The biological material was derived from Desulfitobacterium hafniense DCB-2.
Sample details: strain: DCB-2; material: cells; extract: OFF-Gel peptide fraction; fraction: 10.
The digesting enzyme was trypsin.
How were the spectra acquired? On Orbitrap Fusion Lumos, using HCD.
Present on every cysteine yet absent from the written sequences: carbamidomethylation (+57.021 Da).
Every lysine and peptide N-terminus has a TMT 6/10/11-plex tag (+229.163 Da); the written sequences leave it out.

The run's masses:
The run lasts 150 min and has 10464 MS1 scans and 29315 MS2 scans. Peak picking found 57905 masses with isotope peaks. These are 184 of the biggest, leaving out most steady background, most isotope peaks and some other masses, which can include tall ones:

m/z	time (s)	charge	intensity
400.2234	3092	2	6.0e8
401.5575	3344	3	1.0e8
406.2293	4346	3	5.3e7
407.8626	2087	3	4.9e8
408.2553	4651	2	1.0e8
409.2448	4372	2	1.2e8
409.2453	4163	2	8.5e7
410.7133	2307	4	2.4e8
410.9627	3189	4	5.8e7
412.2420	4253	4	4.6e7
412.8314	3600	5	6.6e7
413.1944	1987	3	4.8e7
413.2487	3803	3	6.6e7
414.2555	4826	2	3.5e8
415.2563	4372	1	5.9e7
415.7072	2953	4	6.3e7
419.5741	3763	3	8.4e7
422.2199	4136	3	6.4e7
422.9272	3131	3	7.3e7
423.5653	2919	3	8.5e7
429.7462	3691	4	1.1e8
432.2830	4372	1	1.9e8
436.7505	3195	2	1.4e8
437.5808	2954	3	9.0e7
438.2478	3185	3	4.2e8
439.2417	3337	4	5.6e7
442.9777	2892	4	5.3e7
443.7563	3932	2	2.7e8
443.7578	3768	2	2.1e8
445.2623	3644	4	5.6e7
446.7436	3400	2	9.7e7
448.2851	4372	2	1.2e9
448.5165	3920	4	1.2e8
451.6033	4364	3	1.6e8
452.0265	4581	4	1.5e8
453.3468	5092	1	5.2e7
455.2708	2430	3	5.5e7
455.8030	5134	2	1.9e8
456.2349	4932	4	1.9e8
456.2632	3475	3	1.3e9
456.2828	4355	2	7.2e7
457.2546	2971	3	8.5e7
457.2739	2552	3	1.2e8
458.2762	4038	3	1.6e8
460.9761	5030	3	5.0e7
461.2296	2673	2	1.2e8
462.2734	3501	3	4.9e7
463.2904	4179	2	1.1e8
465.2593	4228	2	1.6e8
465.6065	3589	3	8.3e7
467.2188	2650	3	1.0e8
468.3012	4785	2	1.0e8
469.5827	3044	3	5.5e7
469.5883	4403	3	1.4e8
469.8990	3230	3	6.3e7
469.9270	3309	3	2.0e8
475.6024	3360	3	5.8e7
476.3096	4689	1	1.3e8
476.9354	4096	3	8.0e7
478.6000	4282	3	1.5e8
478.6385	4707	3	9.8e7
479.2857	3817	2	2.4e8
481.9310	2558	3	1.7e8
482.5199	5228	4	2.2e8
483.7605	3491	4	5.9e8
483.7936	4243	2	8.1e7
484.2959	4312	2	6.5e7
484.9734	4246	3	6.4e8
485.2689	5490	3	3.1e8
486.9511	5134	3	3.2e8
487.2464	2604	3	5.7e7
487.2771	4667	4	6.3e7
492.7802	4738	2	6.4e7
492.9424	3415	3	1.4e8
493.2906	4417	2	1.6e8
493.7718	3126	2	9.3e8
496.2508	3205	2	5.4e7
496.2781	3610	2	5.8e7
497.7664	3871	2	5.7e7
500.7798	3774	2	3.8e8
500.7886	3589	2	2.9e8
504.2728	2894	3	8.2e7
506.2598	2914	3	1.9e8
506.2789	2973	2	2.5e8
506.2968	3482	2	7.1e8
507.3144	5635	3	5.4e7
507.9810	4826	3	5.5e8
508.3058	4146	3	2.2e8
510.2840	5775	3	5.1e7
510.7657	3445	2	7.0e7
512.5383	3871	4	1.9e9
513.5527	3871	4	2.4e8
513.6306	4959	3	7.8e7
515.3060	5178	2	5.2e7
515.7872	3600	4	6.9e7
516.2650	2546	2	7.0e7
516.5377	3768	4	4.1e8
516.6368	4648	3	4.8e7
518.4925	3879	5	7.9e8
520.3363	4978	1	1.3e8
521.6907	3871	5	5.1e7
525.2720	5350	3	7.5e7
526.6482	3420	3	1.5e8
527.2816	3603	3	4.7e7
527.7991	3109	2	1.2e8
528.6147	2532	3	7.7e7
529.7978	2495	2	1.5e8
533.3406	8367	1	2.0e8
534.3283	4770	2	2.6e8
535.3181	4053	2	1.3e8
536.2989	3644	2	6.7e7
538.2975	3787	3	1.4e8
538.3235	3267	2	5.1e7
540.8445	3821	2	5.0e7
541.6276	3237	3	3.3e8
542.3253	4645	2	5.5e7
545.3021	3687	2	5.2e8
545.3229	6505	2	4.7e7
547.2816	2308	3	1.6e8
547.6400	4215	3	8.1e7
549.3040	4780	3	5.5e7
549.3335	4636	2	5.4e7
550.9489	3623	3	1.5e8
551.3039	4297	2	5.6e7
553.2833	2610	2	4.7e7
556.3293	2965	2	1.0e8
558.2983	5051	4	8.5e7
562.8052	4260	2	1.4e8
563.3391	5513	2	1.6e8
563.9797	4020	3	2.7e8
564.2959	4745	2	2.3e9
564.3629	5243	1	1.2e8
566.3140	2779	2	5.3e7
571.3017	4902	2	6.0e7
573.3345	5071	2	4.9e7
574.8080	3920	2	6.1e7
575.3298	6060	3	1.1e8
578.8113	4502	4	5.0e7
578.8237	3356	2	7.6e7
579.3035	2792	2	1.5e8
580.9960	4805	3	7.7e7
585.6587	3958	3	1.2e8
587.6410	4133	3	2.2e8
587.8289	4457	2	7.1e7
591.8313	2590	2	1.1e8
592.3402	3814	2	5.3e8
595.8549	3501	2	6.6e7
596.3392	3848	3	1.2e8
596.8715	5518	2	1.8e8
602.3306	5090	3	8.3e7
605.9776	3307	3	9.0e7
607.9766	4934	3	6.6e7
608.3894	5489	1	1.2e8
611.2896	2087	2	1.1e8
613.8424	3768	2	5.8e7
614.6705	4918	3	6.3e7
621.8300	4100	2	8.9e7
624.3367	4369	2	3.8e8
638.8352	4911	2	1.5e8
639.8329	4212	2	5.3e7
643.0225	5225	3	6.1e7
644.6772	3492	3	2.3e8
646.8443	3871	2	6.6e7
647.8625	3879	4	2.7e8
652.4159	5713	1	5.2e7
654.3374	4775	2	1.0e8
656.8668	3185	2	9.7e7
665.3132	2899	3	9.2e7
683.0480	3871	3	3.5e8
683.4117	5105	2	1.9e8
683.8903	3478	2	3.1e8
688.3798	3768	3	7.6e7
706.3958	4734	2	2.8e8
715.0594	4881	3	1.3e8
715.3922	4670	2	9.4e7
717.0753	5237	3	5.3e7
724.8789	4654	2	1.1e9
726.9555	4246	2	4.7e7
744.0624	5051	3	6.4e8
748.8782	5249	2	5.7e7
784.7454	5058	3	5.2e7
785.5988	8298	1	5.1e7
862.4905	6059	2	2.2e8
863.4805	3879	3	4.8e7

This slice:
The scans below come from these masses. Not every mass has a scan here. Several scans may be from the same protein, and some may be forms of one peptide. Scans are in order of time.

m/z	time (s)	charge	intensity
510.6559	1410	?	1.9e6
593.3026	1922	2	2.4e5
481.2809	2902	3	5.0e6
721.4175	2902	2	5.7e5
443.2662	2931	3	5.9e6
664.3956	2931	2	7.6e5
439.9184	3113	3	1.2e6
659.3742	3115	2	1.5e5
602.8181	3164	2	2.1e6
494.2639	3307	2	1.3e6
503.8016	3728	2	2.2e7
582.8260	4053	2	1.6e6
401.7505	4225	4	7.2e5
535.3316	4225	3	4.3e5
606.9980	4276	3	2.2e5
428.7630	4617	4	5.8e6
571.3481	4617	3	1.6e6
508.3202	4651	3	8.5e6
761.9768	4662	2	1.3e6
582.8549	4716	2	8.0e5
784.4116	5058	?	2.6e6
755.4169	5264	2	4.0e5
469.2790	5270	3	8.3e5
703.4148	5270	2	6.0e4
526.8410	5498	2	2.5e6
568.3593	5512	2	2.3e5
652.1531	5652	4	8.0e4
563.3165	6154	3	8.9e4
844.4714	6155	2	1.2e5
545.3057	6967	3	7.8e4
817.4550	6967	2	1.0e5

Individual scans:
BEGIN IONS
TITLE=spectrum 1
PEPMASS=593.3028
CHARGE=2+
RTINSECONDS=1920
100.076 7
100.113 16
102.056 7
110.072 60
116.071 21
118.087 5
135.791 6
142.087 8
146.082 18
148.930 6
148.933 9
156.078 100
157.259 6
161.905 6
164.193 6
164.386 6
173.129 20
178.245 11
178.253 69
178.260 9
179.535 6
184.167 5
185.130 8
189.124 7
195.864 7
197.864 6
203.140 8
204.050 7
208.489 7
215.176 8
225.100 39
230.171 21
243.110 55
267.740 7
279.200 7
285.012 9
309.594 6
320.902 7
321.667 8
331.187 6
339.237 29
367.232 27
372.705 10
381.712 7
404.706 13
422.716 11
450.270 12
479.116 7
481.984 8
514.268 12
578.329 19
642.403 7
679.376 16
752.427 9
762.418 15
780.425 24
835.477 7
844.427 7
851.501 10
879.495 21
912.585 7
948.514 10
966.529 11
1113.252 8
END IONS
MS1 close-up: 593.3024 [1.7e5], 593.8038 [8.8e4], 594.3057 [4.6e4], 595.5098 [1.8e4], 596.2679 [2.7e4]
Likeliest peptide: HM[+15.9949]QTTVSH - confident, 99%
From: FAD-dependent pyridine nucleotide-disulphide oxidoreductase (Dhaf_3154, B8G1C4)
Peak labels: 110.072 -> imm H | 156.078 -> y1 | 225.100 -> y2-H2O | 230.171 -> cleaved tag | 243.110 -> y2 | 339.237 -> a1 | 367.232 -> b1 | 422.716 -> b5^2 | 450.270 -> b2-CH4SO | 514.268 -> b2 | 578.329 -> b3-CH4SO | 679.376 -> b4-CH4SO | 780.425 -> b5-CH4SO | 844.427 -> b5 | 879.495 -> b6-CH4SO | 966.529 -> b7-CH4SO

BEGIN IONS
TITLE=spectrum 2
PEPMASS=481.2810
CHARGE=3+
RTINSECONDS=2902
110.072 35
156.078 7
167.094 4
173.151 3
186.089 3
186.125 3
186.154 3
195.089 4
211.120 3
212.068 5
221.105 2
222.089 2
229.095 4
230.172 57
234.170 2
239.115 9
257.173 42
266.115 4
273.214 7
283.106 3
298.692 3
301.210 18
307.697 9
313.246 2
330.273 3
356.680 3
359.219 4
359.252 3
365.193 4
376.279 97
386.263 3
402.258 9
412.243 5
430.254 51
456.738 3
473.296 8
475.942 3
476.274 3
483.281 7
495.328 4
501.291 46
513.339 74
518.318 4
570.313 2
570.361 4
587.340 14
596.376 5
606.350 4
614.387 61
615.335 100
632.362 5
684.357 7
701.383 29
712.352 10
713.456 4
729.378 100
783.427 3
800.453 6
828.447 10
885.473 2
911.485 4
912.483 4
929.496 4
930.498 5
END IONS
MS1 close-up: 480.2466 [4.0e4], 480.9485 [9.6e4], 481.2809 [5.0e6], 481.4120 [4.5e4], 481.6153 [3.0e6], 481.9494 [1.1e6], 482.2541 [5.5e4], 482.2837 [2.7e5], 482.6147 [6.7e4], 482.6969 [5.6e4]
Likeliest peptide: AEANNVTHK - confident, 99%
From: Basic membrane lipoprotein (Dhaf_2259, B8FSS9)
Peak labels: 110.072 -> imm H | 186.089 -> internal AN | 211.120 -> internal TH-CO | 221.105 -> internal TH-H2O | 229.095 -> internal NN | 230.172 -> cleaved tag | 239.115 -> internal TH | 257.173 -> y2^2 | 273.214 -> a1 | 298.692 -> y3-H2O^2 | 301.210 -> b1 | 307.697 -> y3^2 | 359.252 -> y1-NH3 | 376.279 -> y1 | 402.258 -> a2 | 412.243 -> b2-H2O | 430.254 -> b2 | 473.296 -> a3 | 483.281 -> b3-H2O | 495.328 -> y2-H2O | 501.291 -> b3 | 513.339 -> y2 | 587.340 -> a4 | 596.376 -> y3-H2O | 614.387 -> y3 | 615.335 -> b4 | 701.383 -> a5 | 712.352 -> b5-NH3 | 713.456 -> y4 | 729.378 -> b5 | 800.453 -> a6 | 828.447 -> b6 | 911.485 -> b7-H2O | 929.496 -> b7

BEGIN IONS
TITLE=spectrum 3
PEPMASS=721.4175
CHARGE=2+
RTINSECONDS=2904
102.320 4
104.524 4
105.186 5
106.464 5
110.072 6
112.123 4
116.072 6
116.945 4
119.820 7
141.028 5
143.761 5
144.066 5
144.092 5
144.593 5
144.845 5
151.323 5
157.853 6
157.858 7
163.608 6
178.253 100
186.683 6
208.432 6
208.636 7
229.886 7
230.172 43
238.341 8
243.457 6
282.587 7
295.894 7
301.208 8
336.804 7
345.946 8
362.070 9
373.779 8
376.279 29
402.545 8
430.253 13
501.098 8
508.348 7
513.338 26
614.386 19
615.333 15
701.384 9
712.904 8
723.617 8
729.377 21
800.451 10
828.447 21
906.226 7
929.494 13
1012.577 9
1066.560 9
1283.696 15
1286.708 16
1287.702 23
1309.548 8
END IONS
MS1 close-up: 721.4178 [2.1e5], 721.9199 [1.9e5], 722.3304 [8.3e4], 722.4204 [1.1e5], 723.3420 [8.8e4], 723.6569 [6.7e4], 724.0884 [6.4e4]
The same neutral mass as scan 2, at another charge and at about the same time. Recurring here: that scan's b2, b4, b5, b6, b7, y1, y2 and y3.
Likeliest peptide: AEANNVTHK - confident, 99%
From: Basic membrane lipoprotein (Dhaf_2259, B8FSS9)
Peak labels: 110.072 -> imm H | 230.172 -> cleaved tag | 301.208 -> b1 | 376.279 -> y1 | 430.253 -> b2 | 513.338 -> y2 | 614.386 -> y3 | 615.333 -> b4 | 701.384 -> a5 | 712.904 -> precursor-NH3^2 | 729.377 -> b5 | 800.451 -> a6 | 828.447 -> b6 | 929.494 -> b7 | 1012.577 -> y7 | 1066.560 -> b8

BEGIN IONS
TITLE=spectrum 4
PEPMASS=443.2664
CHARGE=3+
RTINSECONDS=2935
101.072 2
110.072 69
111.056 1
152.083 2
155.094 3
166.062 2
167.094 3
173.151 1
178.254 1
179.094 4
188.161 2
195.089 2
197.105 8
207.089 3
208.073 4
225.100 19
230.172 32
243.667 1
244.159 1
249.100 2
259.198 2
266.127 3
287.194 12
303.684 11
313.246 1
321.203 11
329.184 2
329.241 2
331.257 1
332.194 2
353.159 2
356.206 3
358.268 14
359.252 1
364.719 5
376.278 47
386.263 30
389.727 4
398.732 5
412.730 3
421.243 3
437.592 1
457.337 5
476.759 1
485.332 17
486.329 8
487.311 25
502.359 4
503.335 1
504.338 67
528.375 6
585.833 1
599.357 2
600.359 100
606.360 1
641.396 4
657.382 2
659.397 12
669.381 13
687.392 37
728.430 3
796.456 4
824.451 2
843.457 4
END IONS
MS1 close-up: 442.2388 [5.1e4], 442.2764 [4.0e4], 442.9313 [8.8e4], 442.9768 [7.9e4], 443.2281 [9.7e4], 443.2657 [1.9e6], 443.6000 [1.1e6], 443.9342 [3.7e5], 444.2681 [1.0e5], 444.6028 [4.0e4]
Likeliest peptide: GVVDSHQK - confident, 99%
From: Glutamyl-tRNA reductase (hemA, B8G2M3)
Peak labels: 101.072 -> imm Q | 110.072 -> imm H | 197.105 -> internal SH-CO | 207.089 -> internal SH-H2O | 225.100 -> internal SH | 230.172 -> cleaved tag | 244.159 -> y2-NH3^2 | 259.198 -> a1 | 266.127 -> internal HQ | 287.194 -> b1 | 321.203 -> y3^2 | 353.159 -> internal SHQ | 356.206 -> y4-NH3^2 | 358.268 -> a2 | 359.252 -> y1-NH3 | 364.719 -> y4^2 | 376.278 -> y1 | 386.263 -> b2 | 412.730 -> b6^2 | 437.592 -> precursor-NH3^3 | 457.337 -> a3 | 476.759 -> b7^2 | 485.332 -> b3 | 486.329 -> y2-H2O | 487.311 -> y2-NH3 | 504.338 -> y2 | 600.359 -> b4 | 641.396 -> y3 | 659.397 -> a5 | 669.381 -> b5-H2O | 687.392 -> b5 | 728.430 -> y4 | 796.456 -> a6 | 824.451 -> b6 | 843.457 -> y5

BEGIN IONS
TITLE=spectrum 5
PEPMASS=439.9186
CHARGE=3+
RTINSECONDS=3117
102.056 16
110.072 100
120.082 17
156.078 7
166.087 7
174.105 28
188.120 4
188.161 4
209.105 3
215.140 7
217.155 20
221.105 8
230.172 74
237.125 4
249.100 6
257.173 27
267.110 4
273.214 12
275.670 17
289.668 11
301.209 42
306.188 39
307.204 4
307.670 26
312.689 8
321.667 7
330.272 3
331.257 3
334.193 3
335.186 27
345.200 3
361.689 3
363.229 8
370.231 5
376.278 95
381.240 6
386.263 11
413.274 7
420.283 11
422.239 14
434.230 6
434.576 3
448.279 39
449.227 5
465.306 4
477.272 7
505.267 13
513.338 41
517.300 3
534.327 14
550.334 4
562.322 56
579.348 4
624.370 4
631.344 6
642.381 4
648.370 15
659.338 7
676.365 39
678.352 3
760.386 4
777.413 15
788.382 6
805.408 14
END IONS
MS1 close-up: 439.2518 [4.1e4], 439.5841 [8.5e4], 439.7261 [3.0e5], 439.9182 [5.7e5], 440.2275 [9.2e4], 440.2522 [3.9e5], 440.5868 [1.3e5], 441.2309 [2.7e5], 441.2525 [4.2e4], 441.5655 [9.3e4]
Likeliest peptide: AFNNEHK - confident, 99%
From: ATP synthase F1 subunit delta (Dhaf_0958, B8FYD2)
Peak labels: 102.056 -> imm E | 110.072 -> imm H | 120.082 -> imm F | 230.172 -> cleaved tag | 249.100 -> internal EH-H2O | 257.173 -> y2^2 | 267.110 -> internal EH | 273.214 -> a1 | 301.209 -> b1 | 312.689 -> y3-H2O^2 | 376.278 -> y1 | 420.283 -> a2 | 448.279 -> b2 | 513.338 -> y2 | 534.327 -> a3 | 562.322 -> b3 | 624.370 -> y3-H2O | 642.381 -> y3 | 648.370 -> a4 | 659.338 -> b4-NH3 | 676.365 -> b4 | 777.413 -> a5 | 788.382 -> b5-NH3 | 805.408 -> b5

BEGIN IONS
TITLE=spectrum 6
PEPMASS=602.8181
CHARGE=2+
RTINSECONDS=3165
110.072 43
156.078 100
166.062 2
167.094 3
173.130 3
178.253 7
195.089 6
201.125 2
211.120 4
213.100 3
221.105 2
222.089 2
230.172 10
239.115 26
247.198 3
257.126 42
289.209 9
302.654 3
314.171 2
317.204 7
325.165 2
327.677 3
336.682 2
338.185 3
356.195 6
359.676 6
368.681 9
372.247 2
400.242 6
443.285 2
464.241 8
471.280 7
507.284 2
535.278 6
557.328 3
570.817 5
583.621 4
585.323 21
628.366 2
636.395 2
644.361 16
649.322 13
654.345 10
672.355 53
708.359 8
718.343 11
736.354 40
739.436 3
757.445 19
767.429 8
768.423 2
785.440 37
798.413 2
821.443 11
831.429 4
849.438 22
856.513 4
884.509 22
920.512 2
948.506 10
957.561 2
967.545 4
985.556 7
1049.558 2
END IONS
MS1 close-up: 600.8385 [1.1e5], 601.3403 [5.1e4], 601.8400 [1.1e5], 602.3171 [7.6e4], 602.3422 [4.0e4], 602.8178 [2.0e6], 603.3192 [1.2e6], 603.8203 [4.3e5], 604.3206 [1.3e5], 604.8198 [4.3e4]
Likeliest peptide: SM[+15.9949]ANSIVTH - confident, 99%
From: Glutamyl-tRNA reductase (hemA, B8G2M3)
Peak labels: 110.072 -> imm H | 156.078 -> y1 | 173.130 -> internal SI-CO | 201.125 -> internal SI | 230.172 -> cleaved tag | 239.115 -> y2-H2O | 257.126 -> y2 | 289.209 -> a1 | 317.204 -> b1 | 338.185 -> y3-H2O | 356.195 -> y3 | 400.242 -> b2-CH4SO | 464.241 -> b2 | 471.280 -> b3-CH4SO | 507.284 -> a3 | 535.278 -> b3 | 570.817 -> precursor-CH4SO^2 | 585.323 -> b4-CH4SO | 649.322 -> b4 | 672.355 -> b5-CH4SO | 708.359 -> a5 | 718.343 -> b5-H2O | 736.354 -> b5 | 785.440 -> b6-CH4SO | 821.443 -> a6 | 831.429 -> b6-H2O | 849.438 -> b6 | 884.509 -> b7-CH4SO | 920.512 -> a7 | 948.506 -> b7 | 985.556 -> b8-CH4SO | 1049.558 -> b8

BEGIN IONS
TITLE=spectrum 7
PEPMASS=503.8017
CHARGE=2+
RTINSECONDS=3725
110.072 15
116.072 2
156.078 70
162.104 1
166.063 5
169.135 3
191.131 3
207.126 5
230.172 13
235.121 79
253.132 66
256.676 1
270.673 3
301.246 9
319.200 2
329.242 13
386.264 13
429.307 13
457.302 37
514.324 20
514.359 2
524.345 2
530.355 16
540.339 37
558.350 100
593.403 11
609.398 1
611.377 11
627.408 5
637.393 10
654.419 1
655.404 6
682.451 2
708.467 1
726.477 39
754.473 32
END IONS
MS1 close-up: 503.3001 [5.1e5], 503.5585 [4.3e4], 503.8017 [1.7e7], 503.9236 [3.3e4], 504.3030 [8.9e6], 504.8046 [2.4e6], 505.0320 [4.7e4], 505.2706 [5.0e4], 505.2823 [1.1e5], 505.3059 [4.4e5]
Likeliest peptide: VGATPVPH - confident, 99%
From: Lipoprotein (Dhaf_1485, B8FP12)
Peak labels: 110.072 -> imm H | 156.078 -> y1 | 230.172 -> cleaved tag | 235.121 -> y2-H2O | 253.132 -> y2 | 301.246 -> a1 | 329.242 -> b1 | 386.264 -> b2 | 429.307 -> a3 | 457.302 -> b3 | 530.355 -> a4 | 540.339 -> b4-H2O | 558.350 -> b4 | 627.408 -> a5 | 637.393 -> b5-H2O | 655.404 -> b5 | 726.477 -> a6 | 754.473 -> b6

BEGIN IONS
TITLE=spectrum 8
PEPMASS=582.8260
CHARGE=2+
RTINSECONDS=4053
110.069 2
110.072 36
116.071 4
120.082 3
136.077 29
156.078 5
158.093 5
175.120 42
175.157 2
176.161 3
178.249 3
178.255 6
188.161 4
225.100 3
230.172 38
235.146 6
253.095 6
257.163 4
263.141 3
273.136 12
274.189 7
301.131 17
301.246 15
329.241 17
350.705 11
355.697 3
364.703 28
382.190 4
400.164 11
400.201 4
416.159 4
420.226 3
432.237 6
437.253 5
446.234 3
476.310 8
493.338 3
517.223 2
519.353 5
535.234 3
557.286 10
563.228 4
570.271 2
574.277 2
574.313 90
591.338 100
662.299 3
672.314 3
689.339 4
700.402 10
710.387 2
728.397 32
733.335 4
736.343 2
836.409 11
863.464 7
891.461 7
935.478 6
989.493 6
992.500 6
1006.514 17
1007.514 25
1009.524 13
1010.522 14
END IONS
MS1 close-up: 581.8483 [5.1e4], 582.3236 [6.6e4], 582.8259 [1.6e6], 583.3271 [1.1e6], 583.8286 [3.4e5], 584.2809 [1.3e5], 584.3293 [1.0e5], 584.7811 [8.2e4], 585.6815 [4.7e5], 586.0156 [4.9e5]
Likeliest peptide: VFDHYVR - confident, 99%
From: Metal dependent phosphohydrolase (Dhaf_4085, B8FT78)
Peak labels: 110.072 -> imm H | 120.082 -> imm F | 136.077 -> imm Y | 158.093 -> y1-NH3 | 175.120 -> y1 | 225.100 -> internal DH-CO | 230.172 -> cleaved tag | 235.146 -> internal YV-CO | 253.095 -> internal DH | 257.163 -> y2-NH3 | 263.141 -> internal YV | 273.136 -> internal HY-CO | 274.189 -> y2 | 301.131 -> internal HY | 301.246 -> a1 | 329.241 -> b1 | 355.697 -> b4-H2O^2 | 364.703 -> b4^2 | 400.164 -> internal FDH | 400.201 -> internal HYV | 416.159 -> internal DHY | 420.226 -> y3-NH3 | 437.253 -> y3 | 446.234 -> b5^2 | 476.310 -> b2 | 557.286 -> y4-NH3 | 563.228 -> internal FDHY | 574.313 -> y4 | 591.338 -> b3 | 672.314 -> y5-NH3 | 689.339 -> y5 | 700.402 -> a4 | 710.387 -> b4-H2O | 728.397 -> b4 | 836.409 -> y6 | 863.464 -> a5 | 891.461 -> b5

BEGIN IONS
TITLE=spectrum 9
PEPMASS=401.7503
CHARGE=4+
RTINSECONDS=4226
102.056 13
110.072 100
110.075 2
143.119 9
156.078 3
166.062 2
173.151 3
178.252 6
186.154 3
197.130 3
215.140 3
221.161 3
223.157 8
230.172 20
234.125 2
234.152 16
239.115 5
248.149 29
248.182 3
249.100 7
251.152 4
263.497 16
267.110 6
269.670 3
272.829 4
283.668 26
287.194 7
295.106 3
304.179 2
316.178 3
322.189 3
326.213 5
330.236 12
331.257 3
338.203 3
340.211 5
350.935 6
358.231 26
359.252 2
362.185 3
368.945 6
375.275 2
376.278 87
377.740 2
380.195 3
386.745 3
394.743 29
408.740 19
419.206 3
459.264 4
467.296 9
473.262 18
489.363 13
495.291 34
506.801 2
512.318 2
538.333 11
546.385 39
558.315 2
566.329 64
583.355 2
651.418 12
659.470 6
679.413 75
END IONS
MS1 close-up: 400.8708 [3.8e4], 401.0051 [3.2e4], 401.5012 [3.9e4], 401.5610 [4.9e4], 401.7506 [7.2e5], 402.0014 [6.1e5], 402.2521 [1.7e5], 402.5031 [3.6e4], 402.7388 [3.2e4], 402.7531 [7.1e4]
Likeliest peptide: GAHALHELGIK - confident, 99%
From: FAD-dependent pyridine nucleotide-disulphide oxidoreductase (Dhaf_3154, B8G1C4)
Peak labels: 102.056 -> imm E | 110.072 -> imm H | 223.157 -> internal LH-CO | 230.172 -> cleaved tag | 239.115 -> internal HE-CO | 248.149 -> b3^2 | 249.100 -> internal HE-H2O | 251.152 -> internal LH | 267.110 -> internal HE | 272.829 -> b6^3 | 283.668 -> b4^2 | 287.194 -> b1 | 322.189 -> internal HAL | 330.236 -> y4^2 | 340.211 -> b5^2 | 358.231 -> b2 | 359.252 -> y1-NH3 | 362.185 -> internal LHE-H2O | 376.278 -> y1 | 380.195 -> internal LHE | 408.740 -> b6^2 | 467.296 -> a3 | 473.262 -> b7^2 | 489.363 -> y2 | 495.291 -> b3 | 538.333 -> a4 | 546.385 -> y3 | 558.315 -> b9^2 | 566.329 -> b4 | 651.418 -> a5 | 659.470 -> y4 | 679.413 -> b5

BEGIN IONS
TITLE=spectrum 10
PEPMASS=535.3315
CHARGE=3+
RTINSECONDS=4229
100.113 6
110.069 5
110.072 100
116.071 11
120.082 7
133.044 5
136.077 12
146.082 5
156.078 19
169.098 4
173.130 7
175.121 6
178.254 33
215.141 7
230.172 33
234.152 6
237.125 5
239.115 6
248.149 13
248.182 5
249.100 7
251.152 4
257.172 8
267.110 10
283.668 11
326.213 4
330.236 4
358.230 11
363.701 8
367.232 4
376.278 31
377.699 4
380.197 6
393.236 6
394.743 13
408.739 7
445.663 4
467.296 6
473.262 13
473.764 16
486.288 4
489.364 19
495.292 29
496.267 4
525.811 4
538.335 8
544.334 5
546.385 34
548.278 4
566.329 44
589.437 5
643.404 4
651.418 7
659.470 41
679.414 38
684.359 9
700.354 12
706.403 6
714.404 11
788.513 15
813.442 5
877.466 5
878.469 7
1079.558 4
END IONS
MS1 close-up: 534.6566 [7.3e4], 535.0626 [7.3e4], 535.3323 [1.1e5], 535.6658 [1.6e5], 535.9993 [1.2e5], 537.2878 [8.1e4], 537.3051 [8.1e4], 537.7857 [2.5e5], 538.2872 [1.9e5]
Same neutral mass as scan 9, in a different charge state and at about the same time. Shared peaks include that scan's b5, b6^2, b7^2, y1, y2, y3, y4 and y4^2.
Likeliest peptide: GAHALHELGIK - confident, 99%
From: FAD-dependent pyridine nucleotide-disulphide oxidoreductase (Dhaf_3154, B8G1C4)
Peak labels: 110.072 -> imm H | 230.172 -> cleaved tag | 239.115 -> internal HE-CO | 248.149 -> b3^2 | 249.100 -> internal HE-H2O | 251.152 -> internal LH | 267.110 -> internal HE | 283.668 -> b4^2 | 330.236 -> y4^2 | 358.230 -> b2 | 376.278 -> y1 | 380.197 -> internal LHE | 408.739 -> b6^2 | 467.296 -> a3 | 473.262 -> b7^2 | 489.364 -> y2 | 495.292 -> b3 | 538.335 -> a4 | 546.385 -> y3 | 566.329 -> b4 | 651.418 -> a5 | 659.470 -> y4 | 679.414 -> b5 | 788.513 -> y5

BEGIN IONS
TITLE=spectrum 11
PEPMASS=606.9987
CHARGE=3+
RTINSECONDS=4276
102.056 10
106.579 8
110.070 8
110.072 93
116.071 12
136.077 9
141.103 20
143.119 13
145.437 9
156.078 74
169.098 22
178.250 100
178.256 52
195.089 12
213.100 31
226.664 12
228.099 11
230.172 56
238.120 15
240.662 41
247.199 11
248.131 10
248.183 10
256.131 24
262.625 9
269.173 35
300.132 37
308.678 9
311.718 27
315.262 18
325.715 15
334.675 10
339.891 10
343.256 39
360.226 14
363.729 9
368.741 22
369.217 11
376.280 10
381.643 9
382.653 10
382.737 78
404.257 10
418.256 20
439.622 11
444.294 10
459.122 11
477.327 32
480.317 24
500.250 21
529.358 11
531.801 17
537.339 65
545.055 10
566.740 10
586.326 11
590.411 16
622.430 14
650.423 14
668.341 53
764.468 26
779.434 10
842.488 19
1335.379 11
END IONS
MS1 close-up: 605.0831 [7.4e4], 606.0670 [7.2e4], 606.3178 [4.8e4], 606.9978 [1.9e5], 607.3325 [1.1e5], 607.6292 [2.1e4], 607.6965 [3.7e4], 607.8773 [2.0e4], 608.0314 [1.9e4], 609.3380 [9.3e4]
Likeliest peptide: LHGLNASGTAPASLSGH - confident, 99%
From: Gamma-glutamyltransferase (Dhaf_3867, B8FS95)
Peak labels: 110.072 -> imm H | 141.103 -> internal AP-CO | 156.078 -> y1 | 169.098 -> internal AP | 195.089 -> y2-H2O | 213.100 -> y2 | 230.172 -> cleaved tag | 238.120 -> internal PAS-H2O | 240.662 -> b2^2 | 256.131 -> internal PAS | 269.173 -> b3^2 | 300.132 -> y3 | 315.262 -> a1 | 325.715 -> b4^2 | 334.675 -> y7^2 | 343.256 -> b1 | 369.217 -> internal PASL | 382.737 -> b5^2 | 418.256 -> b6^2 | 480.317 -> b2 | 500.250 -> y5 | 531.801 -> b9-H2O^2 | 537.339 -> b3 | 622.430 -> a4 | 650.423 -> b4 | 668.341 -> y7 | 764.468 -> b5

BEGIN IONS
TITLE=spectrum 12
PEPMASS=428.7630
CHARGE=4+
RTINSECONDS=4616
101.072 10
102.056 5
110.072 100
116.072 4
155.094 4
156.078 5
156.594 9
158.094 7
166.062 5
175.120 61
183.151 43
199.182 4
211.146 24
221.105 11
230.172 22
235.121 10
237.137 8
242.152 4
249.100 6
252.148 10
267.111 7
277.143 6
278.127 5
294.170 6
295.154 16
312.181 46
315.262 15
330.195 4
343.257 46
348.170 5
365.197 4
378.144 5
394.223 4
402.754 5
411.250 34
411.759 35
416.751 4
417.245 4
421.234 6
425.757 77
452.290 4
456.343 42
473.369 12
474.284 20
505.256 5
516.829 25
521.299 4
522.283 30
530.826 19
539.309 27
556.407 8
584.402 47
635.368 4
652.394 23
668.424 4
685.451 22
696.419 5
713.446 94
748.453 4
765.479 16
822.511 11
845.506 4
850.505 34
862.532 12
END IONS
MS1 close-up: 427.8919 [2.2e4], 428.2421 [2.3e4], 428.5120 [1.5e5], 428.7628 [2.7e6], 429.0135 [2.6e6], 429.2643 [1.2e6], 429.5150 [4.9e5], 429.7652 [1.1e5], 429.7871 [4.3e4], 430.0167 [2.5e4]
Likeliest peptide: LLQEHPLIQVHR - confident, 99%
From: Methylenetetrahydrofolate--tRNA-(uracil-5-)-methyltransferase TrmFO (trmFO, Q24UF0)
Peak labels: 101.072 -> imm Q | 102.056 -> imm E | 110.072 -> imm H | 156.594 -> y2^2 | 158.094 -> y1-NH3 | 175.120 -> y1 | 183.151 -> internal PL-CO | 211.146 -> internal PL | 230.172 -> cleaved tag | 235.121 -> internal HP | 237.137 -> internal VH | 242.152 -> internal LQ | 249.100 -> internal EH-H2O | 267.111 -> internal EH | 294.170 -> y2-H2O | 295.154 -> y2-NH3 | 312.181 -> y2 | 315.262 -> a1 | 343.257 -> b1 | 365.197 -> internal QVH | 394.223 -> y3-NH3 | 411.250 -> y3 | 416.751 -> b5-H2O^2 | 417.245 -> b5-NH3^2 | 425.757 -> b5^2 | 452.290 -> internal PLIQ | 456.343 -> b2 | 474.284 -> b6^2 | 521.299 -> y4-H2O | 522.283 -> y4-NH3 | 530.826 -> b7^2 | 539.309 -> y4 | 556.407 -> a3 | 584.402 -> b3 | 635.368 -> y5-NH3 | 652.394 -> y5 | 685.451 -> a4 | 696.419 -> b4-NH3 | 713.446 -> b4 | 748.453 -> y6-NH3 | 765.479 -> y6 | 822.511 -> a5 | 845.506 -> y7-NH3 | 850.505 -> b5 | 862.532 -> y7

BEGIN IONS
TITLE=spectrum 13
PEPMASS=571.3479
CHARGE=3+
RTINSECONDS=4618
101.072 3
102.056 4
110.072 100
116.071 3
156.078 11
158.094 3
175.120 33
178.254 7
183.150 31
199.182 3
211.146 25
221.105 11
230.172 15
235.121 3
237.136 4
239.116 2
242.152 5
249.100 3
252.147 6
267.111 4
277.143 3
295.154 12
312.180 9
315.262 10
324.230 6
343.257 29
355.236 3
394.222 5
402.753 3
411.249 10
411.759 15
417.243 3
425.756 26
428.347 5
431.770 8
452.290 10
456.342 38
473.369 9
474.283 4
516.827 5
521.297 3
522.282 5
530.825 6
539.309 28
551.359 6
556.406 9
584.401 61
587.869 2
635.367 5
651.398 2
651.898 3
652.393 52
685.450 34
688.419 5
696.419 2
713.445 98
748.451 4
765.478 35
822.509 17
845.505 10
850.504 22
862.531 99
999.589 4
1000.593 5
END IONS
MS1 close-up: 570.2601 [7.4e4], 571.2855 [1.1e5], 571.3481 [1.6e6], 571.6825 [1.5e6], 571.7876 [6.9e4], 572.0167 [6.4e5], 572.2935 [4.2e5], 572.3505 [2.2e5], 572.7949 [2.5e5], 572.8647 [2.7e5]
Same neutral mass as scan 12, in a different charge state and at about the same time. Recurring here: that scan's b7^2, y1, y2, y3, y4, y5, y6 and y7.
Likeliest peptide: LLQEHPLIQVHR - confident, 99%
From: Methylenetetrahydrofolate--tRNA-(uracil-5-)-methyltransferase TrmFO (trmFO, Q24UF0)
Peak labels: 101.072 -> imm Q | 102.056 -> imm E | 110.072 -> imm H | 158.094 -> y1-NH3 | 175.120 -> y1 | 183.150 -> internal PL-CO | 211.146 -> internal PL | 230.172 -> cleaved tag | 235.121 -> internal HP | 237.136 -> internal VH | 239.116 -> internal EH-CO | 242.152 -> internal LQ | 249.100 -> internal EH-H2O | 267.111 -> internal EH | 295.154 -> y2-NH3 | 312.180 -> y2 | 315.262 -> a1 | 324.230 -> internal PLI | 343.257 -> b1 | 355.236 -> internal LIQ | 394.222 -> y3-NH3 | 411.249 -> y3 | 417.243 -> b5-NH3^2 | 425.756 -> b5^2 | 428.347 -> a2 | 431.770 -> y7^2 | 452.290 -> internal PLIQ | 456.342 -> b2 | 474.283 -> b6^2 | 521.297 -> y4-H2O | 522.282 -> y4-NH3 | 530.825 -> b7^2 | 539.309 -> y4 | 551.359 -> internal PLIQV | 556.406 -> a3 | 584.401 -> b3 | 635.367 -> y5-NH3 | 651.398 -> b9^2 | 651.898 -> b9^2 isotope | 652.393 -> y5 | 685.450 -> a4 | 688.419 -> internal PLIQVH | 696.419 -> b4-NH3 | 713.445 -> b4 | 748.451 -> y6-NH3 | 765.478 -> y6 | 822.509 -> a5 | 845.505 -> y7-NH3 | 850.504 -> b5 | 862.531 -> y7 | 999.589 -> y8 | 1000.593 -> y8 isotope

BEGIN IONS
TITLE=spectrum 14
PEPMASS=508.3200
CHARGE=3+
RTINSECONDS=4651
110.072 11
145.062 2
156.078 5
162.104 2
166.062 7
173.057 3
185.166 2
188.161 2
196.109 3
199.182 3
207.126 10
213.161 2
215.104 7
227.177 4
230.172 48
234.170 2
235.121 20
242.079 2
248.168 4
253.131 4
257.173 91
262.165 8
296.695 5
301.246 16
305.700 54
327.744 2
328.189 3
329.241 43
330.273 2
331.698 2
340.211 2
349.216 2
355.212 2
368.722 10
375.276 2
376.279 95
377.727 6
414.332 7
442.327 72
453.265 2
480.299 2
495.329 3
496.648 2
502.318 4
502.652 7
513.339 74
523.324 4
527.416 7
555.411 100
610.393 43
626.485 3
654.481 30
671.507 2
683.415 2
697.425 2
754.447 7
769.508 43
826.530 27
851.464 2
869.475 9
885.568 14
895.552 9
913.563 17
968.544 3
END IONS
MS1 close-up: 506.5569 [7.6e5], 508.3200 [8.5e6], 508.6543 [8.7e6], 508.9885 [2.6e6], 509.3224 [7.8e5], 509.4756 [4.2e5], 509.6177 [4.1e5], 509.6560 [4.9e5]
Likeliest peptide: VILVN[+0.9840]GSPHK - confident, 99%
From: NADPH-dependent FMN reductase (Dhaf_2588, B8FVA6)
Peak labels: 110.072 -> imm H | 145.062 -> internal GS | 173.057 -> internal N[+0.9840]G | 185.166 -> internal LV-CO | 199.182 -> internal IL-CO | 207.126 -> internal PH-CO | 213.161 -> internal LV | 215.104 -> internal VN[+0.9840] | 227.177 -> internal IL | 230.172 -> cleaved tag | 235.121 -> internal PH | 257.173 -> y2^2 | 301.246 -> a1 | 305.700 -> y3^2 | 328.189 -> internal LVN[+0.9840] | 329.241 -> b1 | 340.211 -> y4-H2O^2 | 349.216 -> y4^2 | 368.722 -> y5-H2O^2 | 376.279 -> y1 | 377.727 -> y5^2 | 414.332 -> a2 | 442.327 -> b2 | 495.329 -> y2-H2O | 502.318 -> precursor-H2O^3 | 502.652 -> precursor-H2O^3 isotope | 513.339 -> y2 | 527.416 -> a3 | 555.411 -> b3 | 610.393 -> y3 | 626.485 -> a4 | 654.481 -> b4 | 697.425 -> y4 | 754.447 -> y5 | 769.508 -> b5 | 826.530 -> b6 | 851.464 -> y6-H2O | 869.475 -> y6 | 885.568 -> a7 | 895.552 -> b7-H2O | 913.563 -> b7 | 968.544 -> y7

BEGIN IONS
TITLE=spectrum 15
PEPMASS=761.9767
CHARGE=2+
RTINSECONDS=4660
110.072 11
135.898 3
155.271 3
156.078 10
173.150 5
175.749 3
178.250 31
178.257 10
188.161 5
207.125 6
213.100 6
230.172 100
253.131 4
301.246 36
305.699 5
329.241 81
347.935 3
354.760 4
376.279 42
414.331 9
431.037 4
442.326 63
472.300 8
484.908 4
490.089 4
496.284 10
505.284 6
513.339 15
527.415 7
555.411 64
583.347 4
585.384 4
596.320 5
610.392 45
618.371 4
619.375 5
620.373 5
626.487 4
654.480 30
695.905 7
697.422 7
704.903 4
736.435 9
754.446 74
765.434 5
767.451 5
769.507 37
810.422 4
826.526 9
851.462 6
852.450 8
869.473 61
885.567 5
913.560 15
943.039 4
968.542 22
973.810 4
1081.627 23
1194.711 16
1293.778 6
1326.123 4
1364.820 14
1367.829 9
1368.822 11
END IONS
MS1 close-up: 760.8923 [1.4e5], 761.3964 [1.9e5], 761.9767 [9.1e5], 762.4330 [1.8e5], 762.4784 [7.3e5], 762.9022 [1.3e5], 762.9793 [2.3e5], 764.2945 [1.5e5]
Same neutral mass as scan 14, at another charge and at about the same time. Recurring here: scan 14's b7, y1, y2, y3, y4, y5, y6 and y7.
Likeliest peptide: VILVN[+0.9840]GSPHK - confident, 99%
From: NADPH-dependent FMN reductase (Dhaf_2588, B8FVA6)
Peak labels: 110.072 -> imm H | 230.172 -> cleaved tag | 301.246 -> a1 | 329.241 -> b1 | 376.279 -> y1 | 414.331 -> a2 | 442.326 -> b2 | 513.339 -> y2 | 527.415 -> a3 | 555.411 -> b3 | 610.392 -> y3 | 626.487 -> a4 | 654.480 -> b4 | 697.422 -> y4 | 736.435 -> y5-H2O | 754.446 -> y5 | 769.507 -> b5 | 826.526 -> b6 | 851.462 -> y6-H2O | 852.450 -> y6-NH3 | 869.473 -> y6 | 885.567 -> a7 | 913.560 -> b7 | 968.542 -> y7 | 1081.627 -> y8 | 1194.711 -> y9

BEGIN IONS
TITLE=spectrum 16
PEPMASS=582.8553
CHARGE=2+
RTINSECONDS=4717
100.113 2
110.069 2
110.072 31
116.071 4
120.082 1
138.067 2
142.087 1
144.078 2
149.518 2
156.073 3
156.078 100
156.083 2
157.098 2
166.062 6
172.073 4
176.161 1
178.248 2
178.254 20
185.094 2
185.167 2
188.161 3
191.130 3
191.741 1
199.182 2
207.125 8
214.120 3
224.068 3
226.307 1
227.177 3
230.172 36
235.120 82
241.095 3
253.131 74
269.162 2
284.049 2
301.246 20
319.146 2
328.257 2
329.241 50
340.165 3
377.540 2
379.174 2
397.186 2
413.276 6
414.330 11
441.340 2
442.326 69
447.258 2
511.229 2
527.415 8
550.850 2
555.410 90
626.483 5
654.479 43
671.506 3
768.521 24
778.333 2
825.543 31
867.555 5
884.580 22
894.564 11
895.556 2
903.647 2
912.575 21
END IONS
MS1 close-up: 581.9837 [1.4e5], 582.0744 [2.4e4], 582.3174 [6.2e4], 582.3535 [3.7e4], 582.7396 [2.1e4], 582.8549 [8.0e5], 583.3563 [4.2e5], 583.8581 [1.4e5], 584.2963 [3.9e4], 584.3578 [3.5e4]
Compared with scan 14, the neutral mass is about 358.24 Da lighter. The peaks in common include scan 14's b1, b2, b3 and b4. Moved by the same mass: that scan's y6 to 511.229 (y5 here).
Likeliest peptide: VILVNGSPH - confident, 99%
From: NADPH-dependent FMN reductase (Dhaf_2588, B8FVA6)
Peak labels: 110.072 -> imm H | 138.067 -> y1-H2O | 144.078 -> internal NG-CO | 156.078 -> y1 | 157.098 -> internal SP-CO | 172.073 -> internal NG | 185.094 -> internal SP | 199.182 -> internal IL-CO | 214.120 -> internal VN | 227.177 -> internal IL | 230.172 -> cleaved tag | 235.120 -> y2-H2O | 253.131 -> y2 | 301.246 -> a1 | 329.241 -> b1 | 340.165 -> y3 | 379.174 -> y4-H2O | 397.186 -> y4 | 414.330 -> a2 | 442.326 -> b2 | 511.229 -> y5 | 527.415 -> a3 | 555.410 -> b3 | 626.483 -> a4 | 654.479 -> b4 | 768.521 -> b5 | 825.543 -> b6 | 884.580 -> a7 | 894.564 -> b7-H2O | 895.556 -> b7-NH3 | 912.575 -> b7

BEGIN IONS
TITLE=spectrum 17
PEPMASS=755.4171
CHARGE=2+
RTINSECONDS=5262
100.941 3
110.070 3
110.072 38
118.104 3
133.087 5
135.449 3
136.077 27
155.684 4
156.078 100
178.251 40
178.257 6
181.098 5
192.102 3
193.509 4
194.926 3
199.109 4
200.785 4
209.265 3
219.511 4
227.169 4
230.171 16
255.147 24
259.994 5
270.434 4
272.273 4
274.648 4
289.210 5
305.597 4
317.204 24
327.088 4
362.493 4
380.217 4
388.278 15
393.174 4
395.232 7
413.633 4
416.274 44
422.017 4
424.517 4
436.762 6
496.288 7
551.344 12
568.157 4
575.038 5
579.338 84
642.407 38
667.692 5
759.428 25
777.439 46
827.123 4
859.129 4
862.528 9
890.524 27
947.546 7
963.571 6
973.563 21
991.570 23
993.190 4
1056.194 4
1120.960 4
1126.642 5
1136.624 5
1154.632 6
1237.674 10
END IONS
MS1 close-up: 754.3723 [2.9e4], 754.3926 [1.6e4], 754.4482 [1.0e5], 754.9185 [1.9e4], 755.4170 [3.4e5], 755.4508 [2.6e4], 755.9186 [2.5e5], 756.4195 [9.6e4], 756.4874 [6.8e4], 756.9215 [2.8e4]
Likeliest peptide: SVYPTLTYTVH - confident, 99%
From: Type I phosphodiesterase/nucleotide pyrophosphatase (Dhaf_4617, B8FXL7)
Peak labels: 110.072 -> imm H | 136.077 -> imm Y | 156.078 -> y1 | 181.098 -> internal PT-H2O | 199.109 -> internal PT | 230.171 -> cleaved tag | 255.147 -> y2 | 289.210 -> a1 | 317.204 -> b1 | 388.278 -> a2 | 416.274 -> b2 | 551.344 -> a3 | 579.338 -> b3 | 759.428 -> b5-H2O | 777.439 -> b5 | 862.528 -> a6 | 890.524 -> b6 | 963.571 -> a7 | 973.563 -> b7-H2O | 991.570 -> b7 | 1126.642 -> a8 | 1136.624 -> b8-H2O | 1154.632 -> b8 | 1237.674 -> b9-H2O

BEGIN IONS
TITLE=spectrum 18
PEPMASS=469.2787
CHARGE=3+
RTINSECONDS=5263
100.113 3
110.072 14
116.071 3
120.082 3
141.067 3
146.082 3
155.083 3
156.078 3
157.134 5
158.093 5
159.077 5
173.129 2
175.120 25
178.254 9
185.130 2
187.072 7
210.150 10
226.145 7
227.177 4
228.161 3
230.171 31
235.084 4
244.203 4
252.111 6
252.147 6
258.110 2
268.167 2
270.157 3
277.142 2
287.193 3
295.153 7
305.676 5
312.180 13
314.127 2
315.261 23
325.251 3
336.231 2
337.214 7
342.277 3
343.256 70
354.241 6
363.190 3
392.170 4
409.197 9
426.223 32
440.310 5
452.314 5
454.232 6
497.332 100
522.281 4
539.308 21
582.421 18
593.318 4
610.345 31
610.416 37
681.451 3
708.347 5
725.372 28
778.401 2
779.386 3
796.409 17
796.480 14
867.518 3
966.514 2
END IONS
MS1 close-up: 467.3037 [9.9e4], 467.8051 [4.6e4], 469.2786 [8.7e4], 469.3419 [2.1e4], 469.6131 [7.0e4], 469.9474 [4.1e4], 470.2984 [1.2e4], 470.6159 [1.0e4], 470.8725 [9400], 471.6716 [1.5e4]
Likeliest peptide: IPGLADALNHR - confident, 99%
From: Transposase IS116/IS110/IS902 family protein (Dhaf_2919, B8FYL9)
Peak labels: 110.072 -> imm H | 155.083 -> internal PG | 157.134 -> internal LA-CO | 158.093 -> y1-NH3 | 159.077 -> internal AD-CO | 175.120 -> y1 | 185.130 -> internal LA | 187.072 -> internal AD | 230.171 -> cleaved tag | 252.111 -> internal NH | 258.110 -> internal ADA | 268.167 -> internal PGL | 270.157 -> y4^2 | 295.153 -> y2-NH3 | 305.676 -> y5^2 | 312.180 -> y2 | 315.261 -> a1 | 343.256 -> b1 | 363.190 -> y6^2 | 409.197 -> y3-NH3 | 426.223 -> y3 | 440.310 -> b2 | 454.232 -> internal PGLAD | 497.332 -> b3 | 522.281 -> y4-NH3 | 539.308 -> y4 | 582.421 -> a4 | 593.318 -> y5-NH3 | 610.345 -> y5 | 610.416 -> b4 | 681.451 -> b5 | 708.347 -> y6-NH3 | 725.372 -> y6 | 778.401 -> y7-H2O | 779.386 -> y7-NH3 | 796.409 -> y7 | 796.480 -> b6 | 867.518 -> b7 | 966.514 -> y9

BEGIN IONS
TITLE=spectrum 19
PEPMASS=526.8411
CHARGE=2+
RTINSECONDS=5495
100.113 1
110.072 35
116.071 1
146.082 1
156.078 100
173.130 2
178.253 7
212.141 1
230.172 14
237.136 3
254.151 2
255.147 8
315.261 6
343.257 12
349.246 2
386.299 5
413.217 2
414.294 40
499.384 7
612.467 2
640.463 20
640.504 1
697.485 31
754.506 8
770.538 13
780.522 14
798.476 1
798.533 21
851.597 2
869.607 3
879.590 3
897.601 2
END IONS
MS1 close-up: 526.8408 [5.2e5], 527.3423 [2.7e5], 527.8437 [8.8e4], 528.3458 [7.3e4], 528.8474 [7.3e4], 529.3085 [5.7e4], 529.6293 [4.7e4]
Likeliest peptide: LAIIGTVH - confident, 99%
From: Lipoprotein (Dhaf_1485, B8FP12)
Peak labels: 110.072 -> imm H | 156.078 -> y1 | 230.172 -> cleaved tag | 237.136 -> y2-H2O | 255.147 -> y2 | 315.261 -> a1 | 343.257 -> b1 | 386.299 -> a2 | 413.217 -> y4 | 414.294 -> b2 | 499.384 -> a3 | 612.467 -> a4 | 640.463 -> b4 | 697.485 -> b5 | 770.538 -> a6 | 780.522 -> b6-H2O | 798.533 -> b6 | 869.607 -> a7 | 879.590 -> b7-H2O | 897.601 -> b7

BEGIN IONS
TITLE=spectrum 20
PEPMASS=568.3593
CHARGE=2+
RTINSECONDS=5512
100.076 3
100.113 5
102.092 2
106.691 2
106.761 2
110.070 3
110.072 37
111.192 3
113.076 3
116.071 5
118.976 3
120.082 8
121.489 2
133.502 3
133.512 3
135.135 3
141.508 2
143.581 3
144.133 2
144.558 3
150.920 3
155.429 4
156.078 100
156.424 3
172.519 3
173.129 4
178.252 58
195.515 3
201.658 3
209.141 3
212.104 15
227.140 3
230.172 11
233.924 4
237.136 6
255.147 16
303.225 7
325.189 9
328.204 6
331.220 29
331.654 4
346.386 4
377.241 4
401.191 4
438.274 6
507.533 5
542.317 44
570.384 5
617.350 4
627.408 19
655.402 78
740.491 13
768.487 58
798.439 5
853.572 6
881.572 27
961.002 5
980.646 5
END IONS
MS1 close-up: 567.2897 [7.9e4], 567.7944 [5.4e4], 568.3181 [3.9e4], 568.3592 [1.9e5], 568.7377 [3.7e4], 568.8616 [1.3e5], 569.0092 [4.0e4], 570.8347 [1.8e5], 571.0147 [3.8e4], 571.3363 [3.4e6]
Likeliest peptide: TPNLLLVH - confident, 99%
From: Type I phosphodiesterase/nucleotide pyrophosphatase (Dhaf_4617, B8FXL7)
Peak labels: 110.072 -> imm H | 156.078 -> y1 | 212.104 -> internal PN | 230.172 -> cleaved tag | 237.136 -> y2-H2O | 255.147 -> y2 | 303.225 -> a1 | 325.189 -> internal PNL | 331.220 -> b1 | 438.274 -> internal PNLL | 542.317 -> b3 | 627.408 -> a4 | 655.402 -> b4 | 740.491 -> a5 | 768.487 -> b5 | 853.572 -> a6 | 881.572 -> b6 | 980.646 -> b7

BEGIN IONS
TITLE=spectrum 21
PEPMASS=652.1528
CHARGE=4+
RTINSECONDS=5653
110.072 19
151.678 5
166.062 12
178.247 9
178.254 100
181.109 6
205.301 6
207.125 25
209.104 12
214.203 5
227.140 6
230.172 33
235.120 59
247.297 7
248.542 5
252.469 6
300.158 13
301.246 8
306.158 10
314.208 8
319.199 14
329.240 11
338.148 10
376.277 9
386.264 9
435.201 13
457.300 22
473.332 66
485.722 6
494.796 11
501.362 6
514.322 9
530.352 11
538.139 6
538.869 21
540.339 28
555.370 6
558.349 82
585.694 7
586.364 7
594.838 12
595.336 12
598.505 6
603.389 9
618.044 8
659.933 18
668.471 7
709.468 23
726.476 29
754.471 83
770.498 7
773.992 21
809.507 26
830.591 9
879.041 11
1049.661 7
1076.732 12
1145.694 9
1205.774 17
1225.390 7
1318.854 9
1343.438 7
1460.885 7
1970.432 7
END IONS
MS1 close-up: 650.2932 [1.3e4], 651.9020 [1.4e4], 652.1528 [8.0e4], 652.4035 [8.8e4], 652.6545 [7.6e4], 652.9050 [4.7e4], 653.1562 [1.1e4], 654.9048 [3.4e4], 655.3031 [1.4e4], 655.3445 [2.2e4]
Against scan 7, the neutral mass is about 1598.99 Da heavier. Recurring here: scan 7's b1, b2, b3, b4 and b6.
Likeliest peptide: VGATPVPHAEVLEFVKPK - confident, 99%
From: Lipoprotein (Dhaf_1485, B8FP12)
Peak labels: 110.072 -> imm H | 181.109 -> internal HA-CO | 207.125 -> internal PH-CO | 209.104 -> internal HA | 230.172 -> cleaved tag | 235.120 -> internal PH | 300.158 -> internal AEV | 301.246 -> a1 | 306.158 -> internal PHA | 329.240 -> b1 | 338.148 -> internal HAE | 376.277 -> y1 | 386.264 -> b2 | 435.201 -> internal PHAE | 457.300 -> b3 | 473.332 -> y2 | 494.796 -> b8^2 | 530.352 -> y5-NH3^2 | 538.869 -> y5^2 | 540.339 -> b4-H2O | 558.349 -> b4 | 585.694 -> y11^3 | 594.838 -> b10^2 | 595.336 -> b10^2 isotope | 603.389 -> y6^2 | 618.044 -> y12^3 | 659.933 -> y7^2 | 709.468 -> y8^2 | 726.476 -> a6 | 754.471 -> b6 | 773.992 -> y9^2 | 809.507 -> y10^2 | 830.591 -> y3 | 1076.732 -> y5 | 1205.774 -> y6 | 1318.854 -> y7

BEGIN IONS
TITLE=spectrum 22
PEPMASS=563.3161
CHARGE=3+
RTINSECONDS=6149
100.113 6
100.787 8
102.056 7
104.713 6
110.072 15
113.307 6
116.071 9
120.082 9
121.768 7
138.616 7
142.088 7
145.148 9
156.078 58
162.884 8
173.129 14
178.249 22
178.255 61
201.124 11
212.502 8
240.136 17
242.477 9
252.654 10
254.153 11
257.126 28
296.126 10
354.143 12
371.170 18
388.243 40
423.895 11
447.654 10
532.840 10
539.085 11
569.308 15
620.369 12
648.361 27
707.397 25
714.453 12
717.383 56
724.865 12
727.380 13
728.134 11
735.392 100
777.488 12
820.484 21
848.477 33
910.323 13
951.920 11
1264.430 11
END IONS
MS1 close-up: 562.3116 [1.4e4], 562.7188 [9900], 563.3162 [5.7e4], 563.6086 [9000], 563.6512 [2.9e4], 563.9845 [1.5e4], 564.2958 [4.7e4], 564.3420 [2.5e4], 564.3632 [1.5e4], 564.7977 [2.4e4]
Likeliest peptide: TGPYSILGTVVNTH - confident, 99%
From: Putative cell wall binding repeat 2-containing protein (Dhaf_2155, B8FS51)
Peak labels: 110.072 -> imm H | 156.078 -> y1 | 173.129 -> internal SI-CO | 201.124 -> internal SI | 257.126 -> y2 | 354.143 -> y3-NH3 | 371.170 -> y3 | 388.243 -> b2 | 569.308 -> y5 | 620.369 -> a4 | 648.361 -> b4 | 707.397 -> a5 | 717.383 -> b5-H2O | 727.380 -> y7 | 735.392 -> b5 | 820.484 -> a6 | 848.477 -> b6

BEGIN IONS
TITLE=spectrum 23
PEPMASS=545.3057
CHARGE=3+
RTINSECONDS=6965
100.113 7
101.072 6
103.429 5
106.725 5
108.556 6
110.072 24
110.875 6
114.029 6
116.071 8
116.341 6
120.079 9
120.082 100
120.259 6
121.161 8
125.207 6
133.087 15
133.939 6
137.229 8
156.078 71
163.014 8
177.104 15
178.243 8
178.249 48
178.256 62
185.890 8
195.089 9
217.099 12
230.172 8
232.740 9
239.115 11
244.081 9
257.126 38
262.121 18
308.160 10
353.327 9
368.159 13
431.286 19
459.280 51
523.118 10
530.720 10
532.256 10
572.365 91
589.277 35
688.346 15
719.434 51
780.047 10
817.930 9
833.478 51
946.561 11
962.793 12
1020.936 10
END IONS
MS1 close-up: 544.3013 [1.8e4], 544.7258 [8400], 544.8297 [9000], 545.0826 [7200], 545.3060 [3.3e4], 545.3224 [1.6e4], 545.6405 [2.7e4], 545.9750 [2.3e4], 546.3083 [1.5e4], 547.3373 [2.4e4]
Likeliest peptide: AGTLFNLVGFQTH - confident, 99%
From: Methylenetetrahydrofolate--tRNA-(uracil-5-)-methyltransferase TrmFO (trmFO, Q24UF0)
Peak labels: 101.072 -> imm Q | 110.072 -> imm H | 120.082 -> imm F | 156.078 -> y1 | 230.172 -> cleaved tag | 239.115 -> y2-H2O | 257.126 -> y2 | 262.121 -> internal FN | 368.159 -> y3-NH3 | 431.286 -> a3 | 459.280 -> b3 | 532.256 -> y4 | 572.365 -> b4 | 589.277 -> y5 | 688.346 -> y6 | 719.434 -> b5 | 833.478 -> b6 | 946.561 -> b7

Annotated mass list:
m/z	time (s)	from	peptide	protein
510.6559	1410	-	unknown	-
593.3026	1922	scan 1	HM[+15.9949]QTTVSH	FAD-dependent pyridine nucleotide-disulphide oxidoreductase (B8G1C4)
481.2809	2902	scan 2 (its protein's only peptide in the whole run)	AEANNVTHK	Basic membrane lipoprotein (B8FSS9) (rests on one peptide)
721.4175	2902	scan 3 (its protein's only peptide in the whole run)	AEANNVTHK	Basic membrane lipoprotein (B8FSS9) (rests on one peptide)
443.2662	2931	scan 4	GVVDSHQK	hemA
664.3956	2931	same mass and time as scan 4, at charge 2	GVVDSHQK	hemA
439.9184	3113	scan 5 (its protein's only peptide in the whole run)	AFNNEHK	ATP synthase F1 subunit delta (B8FYD2) (rests on one peptide)
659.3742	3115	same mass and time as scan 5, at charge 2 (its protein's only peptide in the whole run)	AFNNEHK	ATP synthase F1 subunit delta (B8FYD2) (rests on one peptide)
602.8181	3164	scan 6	SM[+15.9949]ANSIVTH	hemA
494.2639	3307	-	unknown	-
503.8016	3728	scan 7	VGATPVPH	Lipoprotein (B8FP12)
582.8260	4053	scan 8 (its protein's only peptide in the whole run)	VFDHYVR	Metal dependent phosphohydrolase (B8FT78) (rests on one peptide)
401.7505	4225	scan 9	GAHALHELGIK	FAD-dependent pyridine nucleotide-disulphide oxidoreductase (B8G1C4)
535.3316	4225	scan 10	GAHALHELGIK	FAD-dependent pyridine nucleotide-disulphide oxidoreductase (B8G1C4)
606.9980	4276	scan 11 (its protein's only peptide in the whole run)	LHGLNASGTAPASLSGH	Gamma-glutamyltransferase (B8FS95) (rests on one peptide)
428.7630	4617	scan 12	LLQEHPLIQVHR	trmFO
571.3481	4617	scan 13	LLQEHPLIQVHR	trmFO
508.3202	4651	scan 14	VILVN[+0.9840]GSPHK	NADPH-dependent FMN reductase (B8FVA6)
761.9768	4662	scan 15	VILVN[+0.9840]GSPHK	NADPH-dependent FMN reductase (B8FVA6)
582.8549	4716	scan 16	VILVNGSPH	NADPH-dependent FMN reductase (B8FVA6)
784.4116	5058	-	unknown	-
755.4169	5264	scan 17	SVYPTLTYTVH	Type I phosphodiesterase/nucleotide pyrophosphatase (B8FXL7)
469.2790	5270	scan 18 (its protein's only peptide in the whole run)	IPGLADALNHR	Transposase IS116/IS110/IS902 family protein (B8FYL9) (rests on one peptide)
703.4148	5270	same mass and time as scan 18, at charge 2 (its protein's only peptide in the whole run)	IPGLADALNHR	Transposase IS116/IS110/IS902 family protein (B8FYL9) (rests on one peptide)
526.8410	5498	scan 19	LAIIGTVH	Lipoprotein (B8FP12)
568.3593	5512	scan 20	TPNLLLVH	Type I phosphodiesterase/nucleotide pyrophosphatase (B8FXL7)
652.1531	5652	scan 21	VGATPVPHAEVLEFVKPK	Lipoprotein (B8FP12)
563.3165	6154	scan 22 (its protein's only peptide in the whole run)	TGPYSILGTVVNTH	Putative cell wall binding repeat 2-containing protein (B8FS51) (rests on one peptide)
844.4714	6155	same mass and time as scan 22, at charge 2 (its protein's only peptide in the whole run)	TGPYSILGTVVNTH	Putative cell wall binding repeat 2-containing protein (B8FS51) (rests on one peptide)
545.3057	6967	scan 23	AGTLFNLVGFQTH	trmFO
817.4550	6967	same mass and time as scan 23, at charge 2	AGTLFNLVGFQTH	trmFO

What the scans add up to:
- Scans 1, 9 and 10: 2 peptides of FAD-dependent pyridine nucleotide-disulphide oxidoreductase (Dhaf_3154, B8G1C4). These scans cover residues 155-165 and 258-265 of its 419 residues.
- Scans 4 and 6: 2 peptides of Glutamyl-tRNA reductase (hemA, B8G2M3). These scans cover residues 305-312 and 380-388 of its 443 residues.
- Scans 7, 19 and 21: 3 peptides of Lipoprotein (Dhaf_1485, B8FP12). These scans cover residues 47-64 and 113-120 of its 281 residues.
- Scans 12, 13 and 23: 2 peptides of Methylenetetrahydrofolate--tRNA-(uracil-5-)-methyltransferase TrmFO (trmFO, Q24UF0). These scans cover residues 107-118 and 270-282 of its 437 residues.
- Scans 14, 15 and 16: 2 peptides of NADPH-dependent FMN reductase (Dhaf_2588, B8FVA6). These scans cover residues 3-12 of its 210 residues.
- Scans 17 and 20: 2 peptides of Type I phosphodiesterase/nucleotide pyrophosphatase (Dhaf_4617, B8FXL7). These scans cover residues 40-50 and 180-187 of its 422 residues.